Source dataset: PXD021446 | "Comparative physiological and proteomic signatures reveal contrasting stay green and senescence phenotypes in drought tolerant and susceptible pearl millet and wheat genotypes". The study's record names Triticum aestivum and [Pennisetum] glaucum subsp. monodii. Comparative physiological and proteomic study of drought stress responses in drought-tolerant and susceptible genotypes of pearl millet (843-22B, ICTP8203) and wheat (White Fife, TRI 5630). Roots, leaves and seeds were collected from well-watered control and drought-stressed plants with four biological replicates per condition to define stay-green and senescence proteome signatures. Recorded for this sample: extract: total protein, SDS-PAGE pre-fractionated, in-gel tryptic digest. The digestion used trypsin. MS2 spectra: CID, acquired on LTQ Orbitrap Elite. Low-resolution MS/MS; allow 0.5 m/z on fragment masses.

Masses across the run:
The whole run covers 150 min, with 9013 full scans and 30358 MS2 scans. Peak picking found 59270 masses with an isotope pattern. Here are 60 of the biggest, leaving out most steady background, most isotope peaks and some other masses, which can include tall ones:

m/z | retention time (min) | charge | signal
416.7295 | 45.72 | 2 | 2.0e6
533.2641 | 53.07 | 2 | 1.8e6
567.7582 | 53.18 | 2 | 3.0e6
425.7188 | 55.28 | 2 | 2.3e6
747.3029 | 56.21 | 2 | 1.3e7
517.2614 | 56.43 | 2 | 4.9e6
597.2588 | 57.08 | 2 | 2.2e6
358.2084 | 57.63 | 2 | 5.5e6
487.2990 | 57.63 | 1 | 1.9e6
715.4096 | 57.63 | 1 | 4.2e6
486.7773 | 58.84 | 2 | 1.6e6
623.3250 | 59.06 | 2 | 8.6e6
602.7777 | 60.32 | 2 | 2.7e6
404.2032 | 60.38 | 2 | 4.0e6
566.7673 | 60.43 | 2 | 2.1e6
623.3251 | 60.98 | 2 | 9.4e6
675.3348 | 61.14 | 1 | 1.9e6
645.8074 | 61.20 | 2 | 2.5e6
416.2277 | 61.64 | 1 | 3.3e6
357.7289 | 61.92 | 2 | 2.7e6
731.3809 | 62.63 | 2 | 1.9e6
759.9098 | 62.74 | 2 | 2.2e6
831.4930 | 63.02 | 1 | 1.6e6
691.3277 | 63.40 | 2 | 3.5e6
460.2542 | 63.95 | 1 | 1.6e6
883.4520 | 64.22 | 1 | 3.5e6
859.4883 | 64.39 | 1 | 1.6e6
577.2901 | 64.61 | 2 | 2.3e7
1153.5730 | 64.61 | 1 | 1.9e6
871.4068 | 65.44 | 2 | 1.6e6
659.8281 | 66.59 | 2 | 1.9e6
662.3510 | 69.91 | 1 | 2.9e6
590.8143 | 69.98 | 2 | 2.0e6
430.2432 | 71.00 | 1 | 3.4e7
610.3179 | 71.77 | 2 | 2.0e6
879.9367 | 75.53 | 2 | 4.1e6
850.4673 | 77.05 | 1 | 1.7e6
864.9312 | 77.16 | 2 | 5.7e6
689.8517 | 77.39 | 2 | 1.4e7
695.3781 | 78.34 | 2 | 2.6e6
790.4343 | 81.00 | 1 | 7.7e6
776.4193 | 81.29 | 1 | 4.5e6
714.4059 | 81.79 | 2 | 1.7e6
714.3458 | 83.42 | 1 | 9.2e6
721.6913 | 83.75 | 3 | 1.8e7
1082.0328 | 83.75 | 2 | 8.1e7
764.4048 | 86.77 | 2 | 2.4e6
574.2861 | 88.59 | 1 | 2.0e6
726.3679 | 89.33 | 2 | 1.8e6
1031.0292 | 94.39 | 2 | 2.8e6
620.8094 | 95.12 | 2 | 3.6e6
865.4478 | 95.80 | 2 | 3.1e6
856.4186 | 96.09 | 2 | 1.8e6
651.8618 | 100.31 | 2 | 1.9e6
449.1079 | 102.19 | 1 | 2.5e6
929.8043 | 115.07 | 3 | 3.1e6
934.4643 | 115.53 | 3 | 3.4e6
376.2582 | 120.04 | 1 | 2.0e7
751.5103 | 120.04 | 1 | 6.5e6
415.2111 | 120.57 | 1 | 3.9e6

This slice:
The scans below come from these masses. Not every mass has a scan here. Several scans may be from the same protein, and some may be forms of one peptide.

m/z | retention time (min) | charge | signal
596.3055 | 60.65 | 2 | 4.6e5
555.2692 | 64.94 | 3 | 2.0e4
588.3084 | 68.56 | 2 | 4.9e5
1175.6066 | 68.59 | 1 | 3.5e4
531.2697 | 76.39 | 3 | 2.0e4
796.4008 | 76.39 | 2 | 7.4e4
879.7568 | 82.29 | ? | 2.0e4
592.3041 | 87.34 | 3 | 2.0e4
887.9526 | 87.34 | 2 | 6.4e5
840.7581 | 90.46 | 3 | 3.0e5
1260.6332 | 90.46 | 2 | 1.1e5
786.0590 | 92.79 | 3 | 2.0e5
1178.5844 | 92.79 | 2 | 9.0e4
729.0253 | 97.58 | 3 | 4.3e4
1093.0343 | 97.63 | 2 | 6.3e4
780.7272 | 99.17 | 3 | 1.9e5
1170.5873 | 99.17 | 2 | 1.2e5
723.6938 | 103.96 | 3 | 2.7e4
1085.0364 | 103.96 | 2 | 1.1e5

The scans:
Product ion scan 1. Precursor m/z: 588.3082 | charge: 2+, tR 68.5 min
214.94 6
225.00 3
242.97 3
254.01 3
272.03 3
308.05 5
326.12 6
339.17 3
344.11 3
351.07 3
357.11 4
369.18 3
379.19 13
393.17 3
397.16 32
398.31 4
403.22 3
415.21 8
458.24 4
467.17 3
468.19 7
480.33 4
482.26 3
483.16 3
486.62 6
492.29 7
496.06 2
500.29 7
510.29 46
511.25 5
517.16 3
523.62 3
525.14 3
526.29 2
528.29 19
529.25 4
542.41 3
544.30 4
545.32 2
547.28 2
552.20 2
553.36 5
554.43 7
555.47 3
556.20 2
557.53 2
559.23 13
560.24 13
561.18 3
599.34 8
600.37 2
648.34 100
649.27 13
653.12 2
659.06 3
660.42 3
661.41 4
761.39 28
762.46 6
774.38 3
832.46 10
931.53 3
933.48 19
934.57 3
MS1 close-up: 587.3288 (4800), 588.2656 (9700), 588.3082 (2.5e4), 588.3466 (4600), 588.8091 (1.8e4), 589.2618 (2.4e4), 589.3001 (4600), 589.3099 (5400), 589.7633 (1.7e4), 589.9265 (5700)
Fragment matches:
| m/z | ion |
|---|---|
| 393.17 | y3 +SMR |
| 480.33 | y4 +S |
| 648.34 | y6 +AP |
| 761.39 | y7 +L |
| 832.46 | y8 +A |
| 933.48 | y9 +T |
| 344.11 | b3 +EIT |
| 415.21 | b4 +A |
| 528.29 | b5 +L |
| 599.34 | b6 +A |
| 559.23 | y5-H2O |
| 560.24 | y5-NH3 |
| 326.12 | b3-H2O |
| 397.16 | b4-H2O |
| 510.29 | b5-H2O |
| 500.29 | a5 |
| 398.31 | b4-H2O 13C |
| 511.25 | b5-H2O 13C |
| 529.25 | b5 13C |
| 561.18 | y5-NH3 13C |
| 600.37 | b6 13C |
| 649.27 | y6 13C |
| 762.46 | y7 13C |
| 934.57 | y9 13C |
Peptide: EITALAPSSMR (very high, 99%)

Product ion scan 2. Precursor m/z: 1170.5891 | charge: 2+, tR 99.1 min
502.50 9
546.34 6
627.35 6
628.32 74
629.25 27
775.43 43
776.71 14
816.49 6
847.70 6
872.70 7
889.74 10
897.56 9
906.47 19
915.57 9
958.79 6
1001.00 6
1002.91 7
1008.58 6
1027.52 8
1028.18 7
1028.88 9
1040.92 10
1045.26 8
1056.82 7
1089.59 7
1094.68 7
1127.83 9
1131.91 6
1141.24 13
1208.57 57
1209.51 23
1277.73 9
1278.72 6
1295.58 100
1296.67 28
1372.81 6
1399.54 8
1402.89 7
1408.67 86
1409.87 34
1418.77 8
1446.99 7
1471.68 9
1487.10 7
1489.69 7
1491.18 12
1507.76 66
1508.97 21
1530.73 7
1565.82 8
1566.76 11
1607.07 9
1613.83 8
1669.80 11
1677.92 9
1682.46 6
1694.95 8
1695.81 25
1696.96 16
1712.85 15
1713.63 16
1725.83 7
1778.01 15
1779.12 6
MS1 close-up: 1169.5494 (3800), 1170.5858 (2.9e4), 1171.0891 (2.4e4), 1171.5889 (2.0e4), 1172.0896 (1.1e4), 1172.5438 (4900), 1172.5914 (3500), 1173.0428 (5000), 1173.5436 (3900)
Fragment matches:
| m/z | ion |
|---|---|
| 628.32 | y6 |
| 775.43 | y7 +F |
| 906.47 | y8 +M |
| 1094.68 | y10 +ST |
| 1208.57 | y12 +GG |
| 1295.58 | y13 +S |
| 1408.67 | y14 +L |
| 1507.76 | y15 +V |
| 1778.01 | y18 +GNV |
| 889.74 | y18++ |
| 1565.82 | b15 |
| 1712.85 | b16 +F |
| 1489.69 | y15-H2O |
| 546.34 | b4-NH3 |
| 816.49 | b7-NH3 |
| 915.57 | b8-NH3 |
| 1694.95 | b16-H2O |
| 1695.81 | b16-NH3 |
| 629.25 | y6 13C |
| 1209.51 | y12 13C |
| 1296.67 | y13 13C |
| 1409.87 | y14 13C |
| 1696.96 | b16-NH3 13C |
| 1779.12 | y18 13C |
Peptide: K(carb)DLYGNVVLSGGSTMFPGIADR (moderate, 75%); else (carb)-KDLYGNVVLSGGSTMFPGIADR (very low, 10%)
The fragments leave the site open.

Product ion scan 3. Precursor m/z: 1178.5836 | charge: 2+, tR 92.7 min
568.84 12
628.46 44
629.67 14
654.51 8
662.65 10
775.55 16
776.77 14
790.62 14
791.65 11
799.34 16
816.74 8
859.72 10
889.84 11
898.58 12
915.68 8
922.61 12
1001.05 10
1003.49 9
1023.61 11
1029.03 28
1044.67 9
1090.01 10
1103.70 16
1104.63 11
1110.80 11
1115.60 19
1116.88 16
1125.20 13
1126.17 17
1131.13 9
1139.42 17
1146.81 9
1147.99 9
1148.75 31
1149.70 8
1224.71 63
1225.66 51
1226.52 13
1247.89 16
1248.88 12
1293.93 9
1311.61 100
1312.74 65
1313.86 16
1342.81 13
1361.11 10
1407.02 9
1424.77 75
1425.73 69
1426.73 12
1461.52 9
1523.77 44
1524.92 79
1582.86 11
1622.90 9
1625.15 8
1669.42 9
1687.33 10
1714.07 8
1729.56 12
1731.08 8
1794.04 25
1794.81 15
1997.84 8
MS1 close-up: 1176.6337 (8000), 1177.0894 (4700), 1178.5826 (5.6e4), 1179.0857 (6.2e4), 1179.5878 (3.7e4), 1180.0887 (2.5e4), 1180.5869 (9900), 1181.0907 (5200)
Fragment matches:
| m/z | ion |
|---|---|
| 628.46 | y6 |
| 775.55 | y7 +F |
| 922.61 | y8 +M(ox) |
| 1023.61 | y9 +T |
| 1224.71 | y12 +GGS |
| 1311.61 | y13 +S |
| 1424.77 | y14 +L |
| 1523.77 | y15 +V |
| 1622.90 | y16 +V |
| 1794.04 | y18 +GN |
| 915.68 | b8-NH3 |
| 1115.60 | b10-NH3 |
| 1225.66 | y12 13C |
| 1312.74 | y13 13C |
| 1425.73 | y14 13C |
Peptide: (carb)-KDLYGNVVLSGGSTM(ox)FPGIADR (low, 50%); else K(carb)DLYGNVVLSGGSTM(ox)FPGIADR (low, 40%)
The fragments leave the site open.

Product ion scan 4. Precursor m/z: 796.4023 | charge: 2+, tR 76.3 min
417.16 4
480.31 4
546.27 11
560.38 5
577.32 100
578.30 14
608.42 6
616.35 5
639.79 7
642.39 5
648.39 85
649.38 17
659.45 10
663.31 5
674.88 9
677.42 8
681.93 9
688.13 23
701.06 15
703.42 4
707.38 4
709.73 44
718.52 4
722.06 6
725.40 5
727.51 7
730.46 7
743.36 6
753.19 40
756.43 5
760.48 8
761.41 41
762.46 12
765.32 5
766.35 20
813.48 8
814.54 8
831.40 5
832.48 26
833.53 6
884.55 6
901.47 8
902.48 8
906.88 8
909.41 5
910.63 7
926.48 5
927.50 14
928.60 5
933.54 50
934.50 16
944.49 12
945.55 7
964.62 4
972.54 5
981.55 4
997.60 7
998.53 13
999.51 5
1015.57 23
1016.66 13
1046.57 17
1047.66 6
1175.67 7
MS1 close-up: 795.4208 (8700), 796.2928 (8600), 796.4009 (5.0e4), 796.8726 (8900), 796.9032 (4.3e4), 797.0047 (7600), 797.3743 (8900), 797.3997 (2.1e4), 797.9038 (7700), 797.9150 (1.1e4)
Relative to scan 1, the neutral mass is about 416.19 Da heavier. The peaks in common include scan 1's y4, y6, y7, y8 and y9. Shifted by that mass: scan 1's b3 to 760.48 (b6 here), b4 to 831.40 (b7 here), b5 to 944.49 (b8 here), b6 to 1015.57 (b9 here).
Fragment matches:
| m/z | ion |
|---|---|
| 480.31 | y4 |
| 577.32 | y5 +P |
| 648.39 | y6 +A |
| 761.41 | y7 +L |
| 832.48 | y8 +A |
| 933.54 | y9 +T |
| 1046.57 | y10 +I |
| 1175.67 | y11 +E |
| 417.16 | b3 +MNK(carb) |
| 546.27 | b4 +E |
| 659.45 | b5 +I |
| 760.48 | b6 +T |
| 831.40 | b7 +A |
| 944.49 | b8 +L |
| 1015.57 | b9 +A |
| 709.73 | b13++ |
| 560.38 | y5-NH3 |
| 642.39 | b5-NH3 |
| 813.48 | b7-H2O |
| 926.48 | b8-H2O |
| 927.50 | b8-NH3 |
| 997.60 | b9-H2O |
| 998.53 | b9-NH3 |
| 814.54 | y8-H2O or b7-NH3 |
| 578.30 | y5 13C |
| 649.38 | y6 13C |
| 762.46 | y7 13C |
| 833.53 | y8 13C |
| 928.60 | b8-NH3 13C |
| 934.50 | y9 13C |
| 945.55 | b8 13C |
| 999.51 | b9-NH3 13C |
| 1016.66 | b9 13C |
| 1047.66 | y10 13C |
Peptide: MNK(carb)EITALAPSSMR (high, 90%)

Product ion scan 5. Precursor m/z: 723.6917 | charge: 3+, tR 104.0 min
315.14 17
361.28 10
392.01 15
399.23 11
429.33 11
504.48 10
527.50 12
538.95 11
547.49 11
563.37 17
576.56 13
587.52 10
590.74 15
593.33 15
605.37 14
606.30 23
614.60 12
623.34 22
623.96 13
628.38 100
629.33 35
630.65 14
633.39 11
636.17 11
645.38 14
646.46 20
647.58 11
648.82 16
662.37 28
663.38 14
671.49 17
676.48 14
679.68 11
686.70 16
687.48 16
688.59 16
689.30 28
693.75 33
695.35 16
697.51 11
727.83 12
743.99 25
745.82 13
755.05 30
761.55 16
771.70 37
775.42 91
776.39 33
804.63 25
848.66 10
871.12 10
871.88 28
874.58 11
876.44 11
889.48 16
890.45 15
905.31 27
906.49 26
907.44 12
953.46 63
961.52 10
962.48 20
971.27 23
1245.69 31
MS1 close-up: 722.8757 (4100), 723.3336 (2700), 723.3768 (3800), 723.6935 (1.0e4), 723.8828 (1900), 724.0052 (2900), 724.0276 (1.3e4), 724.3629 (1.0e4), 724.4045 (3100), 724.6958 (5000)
Fragment matches:
| m/z | ion |
|---|---|
| 361.28 | y3 +ADR |
| 628.38 | y6 +PGI |
| 775.42 | y7 +F |
| 906.49 | y8 +M |
| 504.48 | y9++ +T |
| 576.56 | y11++ +GS |
| 971.27 | y19++ |
| 563.37 | b5 |
| 662.37 | b6 +V |
| 761.55 | b7 +V |
| 874.58 | b8 +L |
| 961.52 | b9 +S |
| 771.70 | b15++ |
| 848.66 | b17++ +PG |
| 1245.69 | b13-H2O |
| 623.34 | b13-H2O++ |
| 889.48 | y18++ or y8-NH3 |
| 629.33 | y6 13C |
| 663.38 | b6 13C |
| 776.39 | y7 13C |
| 907.44 | y8 13C |
Peptide: DLYGNVVLSGGSTMFPGIADR (very high, 99%)

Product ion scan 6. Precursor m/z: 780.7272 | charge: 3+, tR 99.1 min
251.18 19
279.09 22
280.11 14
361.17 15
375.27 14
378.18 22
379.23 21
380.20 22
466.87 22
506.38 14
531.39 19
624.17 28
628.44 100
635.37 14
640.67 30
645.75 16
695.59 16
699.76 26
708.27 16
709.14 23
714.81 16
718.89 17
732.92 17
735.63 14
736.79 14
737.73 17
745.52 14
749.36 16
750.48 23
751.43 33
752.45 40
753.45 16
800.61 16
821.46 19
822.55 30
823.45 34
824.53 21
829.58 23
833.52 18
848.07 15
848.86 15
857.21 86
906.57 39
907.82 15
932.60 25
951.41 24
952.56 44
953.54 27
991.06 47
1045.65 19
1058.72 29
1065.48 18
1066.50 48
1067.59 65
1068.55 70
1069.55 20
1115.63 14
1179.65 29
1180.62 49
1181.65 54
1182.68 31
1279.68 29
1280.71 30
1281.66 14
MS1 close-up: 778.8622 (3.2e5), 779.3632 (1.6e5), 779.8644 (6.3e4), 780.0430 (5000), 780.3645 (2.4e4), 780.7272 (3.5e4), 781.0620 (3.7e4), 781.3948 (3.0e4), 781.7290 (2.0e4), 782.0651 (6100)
Fragment matches:
| m/z | ion |
|---|---|
| 361.17 | y3 +ADR |
| 531.39 | y5 +GI |
| 628.44 | y6 +P |
| 906.57 | y8 +MF |
| 833.52 | b7 |
| 932.60 | b8 +V |
| 466.87 | b8++ |
| 1045.65 | b9 +L |
| 624.17 | b12++ +SGG |
| 857.21 | b16++ |
| 1115.63 | b10-NH3 |
| 709.14 | b14-H2O++ |
| 848.07 | b16-H2O++ |
Peptide: K(carb)DLYGNVVLSGGSTMFPGIADR (very low, 35%)

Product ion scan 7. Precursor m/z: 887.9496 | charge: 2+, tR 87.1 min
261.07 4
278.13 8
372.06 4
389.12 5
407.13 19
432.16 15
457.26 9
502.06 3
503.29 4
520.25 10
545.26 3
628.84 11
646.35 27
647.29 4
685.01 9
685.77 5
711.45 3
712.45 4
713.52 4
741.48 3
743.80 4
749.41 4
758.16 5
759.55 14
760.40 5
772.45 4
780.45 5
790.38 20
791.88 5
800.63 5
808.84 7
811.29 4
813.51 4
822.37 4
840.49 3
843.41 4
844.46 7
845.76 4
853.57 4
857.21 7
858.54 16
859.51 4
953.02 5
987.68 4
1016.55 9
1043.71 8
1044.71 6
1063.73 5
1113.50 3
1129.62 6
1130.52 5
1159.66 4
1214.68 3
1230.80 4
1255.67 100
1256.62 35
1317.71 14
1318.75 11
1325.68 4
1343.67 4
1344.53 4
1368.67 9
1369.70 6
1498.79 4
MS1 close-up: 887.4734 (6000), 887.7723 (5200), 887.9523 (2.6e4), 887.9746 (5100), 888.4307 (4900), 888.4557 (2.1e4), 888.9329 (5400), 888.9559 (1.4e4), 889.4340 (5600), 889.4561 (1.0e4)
Fragment matches:
| m/z | ion |
|---|---|
| 432.16 | y4 |
| 545.26 | y5 +I |
| 646.35 | y6 +T |
| 759.55 | y7 +I |
| 858.54 | y8 +V |
| 1043.71 | y10 +GQ |
| 1255.67 | y12 +PD |
| 1368.67 | y13 +L |
| 685.01 | y13++ |
| 749.41 | y14++ +E |
| 278.13 | b2 +NY |
| 407.13 | b3 +E |
| 520.25 | b4 +L |
| 1016.55 | b9 |
| 1129.62 | b10 +I |
| 1343.67 | b12 +TI |
| 741.48 | y7-H2O |
| 840.49 | y8-H2O |
| 261.07 | b2-NH3 |
| 389.12 | b3-H2O |
| 503.29 | b4-NH3 |
| 772.45 | b7-NH3 |
| 1325.68 | b12-H2O |
| 647.29 | y6 13C |
| 760.40 | y7 13C |
| 859.51 | y8 13C |
| 1044.71 | y10 13C |
| 1130.52 | b10 13C |
| 1256.62 | y12 13C |
| 1344.53 | b12 13C |
| 1369.70 | y13 13C |
Peptide: NYELPDGQVITIGAER (very high, 99%)

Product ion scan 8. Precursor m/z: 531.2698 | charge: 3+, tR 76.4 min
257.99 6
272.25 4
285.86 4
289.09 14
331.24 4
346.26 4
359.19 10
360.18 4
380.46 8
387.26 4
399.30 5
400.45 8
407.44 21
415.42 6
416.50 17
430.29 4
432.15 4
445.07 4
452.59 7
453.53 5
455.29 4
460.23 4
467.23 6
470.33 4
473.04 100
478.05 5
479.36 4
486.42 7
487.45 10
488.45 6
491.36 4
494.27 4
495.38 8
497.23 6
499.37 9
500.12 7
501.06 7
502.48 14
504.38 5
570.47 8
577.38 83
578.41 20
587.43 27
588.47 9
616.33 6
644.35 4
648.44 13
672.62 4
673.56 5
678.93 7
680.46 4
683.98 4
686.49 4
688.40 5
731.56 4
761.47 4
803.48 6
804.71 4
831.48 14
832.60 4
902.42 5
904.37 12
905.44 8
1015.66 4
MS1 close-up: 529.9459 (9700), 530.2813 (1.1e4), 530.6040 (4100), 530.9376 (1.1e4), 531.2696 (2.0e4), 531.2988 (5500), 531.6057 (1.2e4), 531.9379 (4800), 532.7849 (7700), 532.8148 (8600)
Same neutral mass as scan 4, in a different charge state and at about the same time. Recurring here: that scan's b7, b9, y5, y6 and y7.
Fragment matches:
| m/z | ion |
|---|---|
| 577.38 | y5 |
| 648.44 | y6 +A |
| 761.47 | y7 +L |
| 831.48 | b7 |
| 416.50 | b7++ |
| 473.04 | b8++ +L |
| 1015.66 | b9 +A |
| 399.30 | b3-H2O |
| 407.44 | b7-H2O++ |
| 499.37 | b9-H2O++ |
| 289.09 | y2-NH3 or y5++ |
| 578.41 | y5 13C |
Peptide: MNK(carb)EITALAPSSMR (moderate, 70%); else (carb)-MNKEITALAPSSMR (very low, 10%)
The fragments leave the site open.

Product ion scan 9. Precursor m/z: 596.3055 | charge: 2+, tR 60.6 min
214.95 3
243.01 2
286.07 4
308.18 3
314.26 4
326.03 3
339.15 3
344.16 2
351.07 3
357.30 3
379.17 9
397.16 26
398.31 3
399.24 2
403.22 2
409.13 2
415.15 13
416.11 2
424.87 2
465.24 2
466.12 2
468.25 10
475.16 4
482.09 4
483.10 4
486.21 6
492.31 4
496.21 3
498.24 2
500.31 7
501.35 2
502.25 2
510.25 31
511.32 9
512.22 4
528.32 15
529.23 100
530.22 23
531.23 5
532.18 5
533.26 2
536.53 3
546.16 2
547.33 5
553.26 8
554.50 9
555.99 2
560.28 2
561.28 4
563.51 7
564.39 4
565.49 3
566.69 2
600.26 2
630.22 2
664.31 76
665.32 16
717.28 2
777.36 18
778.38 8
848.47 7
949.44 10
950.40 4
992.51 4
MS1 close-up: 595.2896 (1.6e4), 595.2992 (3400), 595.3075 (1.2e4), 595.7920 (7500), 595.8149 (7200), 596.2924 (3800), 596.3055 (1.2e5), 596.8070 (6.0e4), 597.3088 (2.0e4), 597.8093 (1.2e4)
Compared with scan 1, this peptide measures about 15.99 Da heavier. Recurring here: that scan's b3, b4 and b5. Shifted by that mass: scan 1's y3 to 409.13, y4 to 496.21, y6 to 664.31, y7 to 777.36, y8 to 848.47.
Fragment matches:
| m/z | ion |
|---|---|
| 409.13 | y3 +SM(ox)R |
| 496.21 | y4 +S |
| 664.31 | y6 +AP |
| 777.36 | y7 +L |
| 848.47 | y8 +A |
| 949.44 | y9 +T |
| 344.16 | b3 +EIT |
| 415.15 | b4 +A |
| 528.32 | b5 +L |
| 397.16 | b4-H2O |
| 510.25 | b5-H2O |
| 500.31 | a5 |
| 398.31 | b4-H2O 13C |
| 416.11 | b4 13C |
| 511.32 | b5-H2O 13C |
| 665.32 | y6 13C |
| 778.38 | y7 13C |
| 950.40 | y9 13C |
Peptide: EITALAPSSM(ox)R (very high, 99%)

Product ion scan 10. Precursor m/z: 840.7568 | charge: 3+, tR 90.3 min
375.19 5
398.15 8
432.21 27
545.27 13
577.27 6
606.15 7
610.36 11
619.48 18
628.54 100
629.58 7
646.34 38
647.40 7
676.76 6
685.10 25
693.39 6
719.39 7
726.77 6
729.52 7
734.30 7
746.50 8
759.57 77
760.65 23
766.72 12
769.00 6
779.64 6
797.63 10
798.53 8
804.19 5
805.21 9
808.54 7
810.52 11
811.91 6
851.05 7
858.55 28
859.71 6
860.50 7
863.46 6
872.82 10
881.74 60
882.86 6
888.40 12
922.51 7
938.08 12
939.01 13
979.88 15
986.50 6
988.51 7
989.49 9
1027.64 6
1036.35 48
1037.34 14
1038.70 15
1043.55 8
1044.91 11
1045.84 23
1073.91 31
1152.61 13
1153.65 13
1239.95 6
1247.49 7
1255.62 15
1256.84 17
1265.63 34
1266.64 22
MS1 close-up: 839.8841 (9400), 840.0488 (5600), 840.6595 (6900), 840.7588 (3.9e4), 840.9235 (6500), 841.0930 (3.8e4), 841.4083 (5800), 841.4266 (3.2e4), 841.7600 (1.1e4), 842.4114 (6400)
Against scan 7, the neutral mass is about 745.36 Da heavier. Shared peaks include scan 7's y4, y5, y6, y7, y8, y10, y12 and y13++. Moved by the same mass: that scan's b3 to 1152.61 (b10 here), b4 to 1265.63 (b11 here).
Fragment matches:
| m/z | ion |
|---|---|
| 375.19 | y3 +AER |
| 432.21 | y4 +G |
| 545.27 | y5 +I |
| 646.34 | y6 +T |
| 759.57 | y7 +I |
| 858.55 | y8 +V |
| 986.50 | y9 +Q |
| 1043.55 | y10 +G |
| 1255.62 | y12 +PD |
| 628.54 | y12++ |
| 685.10 | y13++ +L |
| 888.40 | y16++ +NYE |
| 746.50 | b7 |
| 860.50 | b8 +N |
| 1152.61 | b10 +YE |
| 1265.63 | b11 +L |
| 881.74 | b16++ |
| 938.08 | b17++ +I |
| 988.51 | b18++ +T |
| 1044.91 | b19++ +I |
| 1073.91 | b20++ +G |
| 619.48 | y12-H2O++ |
| 647.40 | y6 13C |
| 760.65 | y7 13C |
| 859.71 | y8 13C |
| 1266.64 | b11 13C |
Peptide: TSSAVEK(carb)NYELPDGQVITIGAER (high, 85%)

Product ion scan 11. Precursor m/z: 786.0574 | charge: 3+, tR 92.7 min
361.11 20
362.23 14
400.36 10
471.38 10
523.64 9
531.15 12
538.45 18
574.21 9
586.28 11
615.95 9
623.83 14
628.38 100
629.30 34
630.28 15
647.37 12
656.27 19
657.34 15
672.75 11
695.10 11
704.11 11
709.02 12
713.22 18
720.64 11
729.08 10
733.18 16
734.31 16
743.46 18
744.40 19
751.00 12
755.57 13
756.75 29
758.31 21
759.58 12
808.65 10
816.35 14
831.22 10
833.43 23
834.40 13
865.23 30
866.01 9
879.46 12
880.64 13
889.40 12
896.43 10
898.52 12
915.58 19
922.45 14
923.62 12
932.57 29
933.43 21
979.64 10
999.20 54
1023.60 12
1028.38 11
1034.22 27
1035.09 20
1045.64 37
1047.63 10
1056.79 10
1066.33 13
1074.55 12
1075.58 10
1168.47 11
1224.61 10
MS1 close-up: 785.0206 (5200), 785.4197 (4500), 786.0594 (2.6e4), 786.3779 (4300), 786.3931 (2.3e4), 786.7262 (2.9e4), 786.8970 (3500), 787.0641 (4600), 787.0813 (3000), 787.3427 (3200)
Relative to scan 5, this peptide measures about 187.10 Da heavier. Recurring here: that scan's y3 and y6. Shifted by that mass, divided by the ion's charge: that scan's b15++ to 865.23 (b16++ here).
Fragment matches:
| m/z | ion |
|---|---|
| 361.11 | y3 +ADR |
| 531.15 | y5 +GI |
| 628.38 | y6 +P |
| 922.45 | y8 +M(ox)F |
| 1023.60 | y9 +T |
| 1224.61 | y12 +GGS |
| 656.27 | y13++ +S |
| 713.22 | y14++ +L |
| 400.36 | b3 +K(carb)DL |
| 734.31 | b6 +YGN |
| 833.43 | b7 +V |
| 932.57 | b8 +V |
| 1045.64 | b9 +L |
| 623.83 | b12++ +SGG |
| 865.23 | b16++ |
| 1034.22 | b20++ |
| 629.30 | y6 13C |
| 834.40 | b7 13C |
| 933.43 | b8 13C |
Peptide: K(carb)DLYGNVVLSGGSTM(ox)FPGIADR (moderate, 75%); else (carb)-KDLYGNVVLSGGSTM(ox)FPGIADR (very low, 10%)
The fragments leave the site open.

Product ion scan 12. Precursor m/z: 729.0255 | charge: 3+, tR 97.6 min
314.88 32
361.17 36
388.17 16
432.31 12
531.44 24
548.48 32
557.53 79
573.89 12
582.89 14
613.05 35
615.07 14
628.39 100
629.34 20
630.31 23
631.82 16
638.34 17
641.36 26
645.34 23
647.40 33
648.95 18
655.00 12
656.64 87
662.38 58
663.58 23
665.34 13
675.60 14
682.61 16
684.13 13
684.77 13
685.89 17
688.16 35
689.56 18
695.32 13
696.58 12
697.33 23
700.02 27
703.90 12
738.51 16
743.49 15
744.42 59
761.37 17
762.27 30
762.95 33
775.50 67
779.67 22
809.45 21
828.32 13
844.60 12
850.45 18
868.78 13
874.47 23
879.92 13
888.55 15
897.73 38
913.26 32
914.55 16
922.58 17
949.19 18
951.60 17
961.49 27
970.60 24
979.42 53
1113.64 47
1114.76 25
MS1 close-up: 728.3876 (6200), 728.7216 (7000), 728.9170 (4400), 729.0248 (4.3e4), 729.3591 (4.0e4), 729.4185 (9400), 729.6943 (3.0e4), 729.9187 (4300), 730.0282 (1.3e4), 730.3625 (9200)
Against scan 5, this peptide measures about 16.00 Da heavier. Shared peaks include that scan's b6, b7, b8, b9, y3, y6 and y7. Shifted by that mass, divided by the ion's charge: scan 5's b15++ to 779.67, y8 to 922.58, y19++ to 979.42.
Fragment matches:
| m/z | ion |
|---|---|
| 361.17 | y3 +ADR |
| 531.44 | y5 +GI |
| 628.39 | y6 +P |
| 314.88 | y6++ |
| 775.50 | y7 +F |
| 922.58 | y8 +M(ox) |
| 613.05 | y12++ |
| 656.64 | y13++ +S |
| 762.27 | y15++ +VL |
| 897.73 | y18++ +GNV |
| 979.42 | y19++ +Y |
| 662.38 | b6 |
| 761.37 | b7 +V |
| 874.47 | b8 +L |
| 961.49 | b9 +S |
| 779.67 | b15++ |
| 913.26 | b18++ +PGI |
| 645.34 | b6-NH3 |
| 744.42 | b7-NH3 |
| 629.34 | y6 13C |
Peptide: DLYGNVVLSGGSTM(ox)FPGIADR (very high, 99%)

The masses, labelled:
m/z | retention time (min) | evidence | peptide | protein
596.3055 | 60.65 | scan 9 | EITALAPSSM(ox)R | Actin (A0A9R1G252)
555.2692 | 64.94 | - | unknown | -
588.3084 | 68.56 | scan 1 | EITALAPSSMR | Actin (A0A9R1G252)
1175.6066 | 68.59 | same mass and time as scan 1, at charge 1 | EITALAPSSMR | Actin (A0A9R1G252)
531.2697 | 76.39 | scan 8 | MNK(carb)EITALAPSSMR (uncertain) | Actin (A0A9R1G252), if the peptide is right
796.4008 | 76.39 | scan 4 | MNK(carb)EITALAPSSMR | Actin (A0A9R1G252)
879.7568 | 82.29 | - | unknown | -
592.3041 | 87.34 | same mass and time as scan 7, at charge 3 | NYELPDGQVITIGAER | Actin (A0A9R1G252)
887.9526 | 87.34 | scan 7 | NYELPDGQVITIGAER | Actin (A0A9R1G252)
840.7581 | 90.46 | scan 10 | TSSAVEK(carb)NYELPDGQVITIGAER | Actin (A0A9R1G252)
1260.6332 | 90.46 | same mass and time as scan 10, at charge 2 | TSSAVEK(carb)NYELPDGQVITIGAER | Actin (A0A9R1G252)
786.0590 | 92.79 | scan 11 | K(carb)DLYGNVVLSGGSTM(ox)FPGIADR (site uncertain) | Actin (A0A9R1G252)
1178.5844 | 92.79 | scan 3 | (carb)-KDLYGNVVLSGGSTM(ox)FPGIADR (site uncertain) | Actin (A0A9R1G252)
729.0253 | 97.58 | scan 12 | DLYGNVVLSGGSTM(ox)FPGIADR | Actin (A0A9R1G252)
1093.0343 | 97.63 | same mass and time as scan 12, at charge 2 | DLYGNVVLSGGSTM(ox)FPGIADR | Actin (A0A9R1G252)
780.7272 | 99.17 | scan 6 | K(carb)DLYGNVVLSGGSTMFPGIADR (only a guess) | Actin (A0A9R1G252), if the peptide is right
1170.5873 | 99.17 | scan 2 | K(carb)DLYGNVVLSGGSTMFPGIADR (site uncertain) | Actin (A0A9R1G252)
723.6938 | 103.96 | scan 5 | DLYGNVVLSGGSTMFPGIADR | Actin (A0A9R1G252)
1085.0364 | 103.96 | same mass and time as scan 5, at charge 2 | DLYGNVVLSGGSTMFPGIADR | Actin (A0A9R1G252)

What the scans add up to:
- Scans 1, 2, 3, 4, 5, 7, 9, 10, 11 and 12: 6 peptides of Actin (CFC21_048897, A0A9R1G252, Triticum aestivum). These scans cover residues 266-288 and 325-360 of its 409 residues. Scans 6 and 8 may belong here too.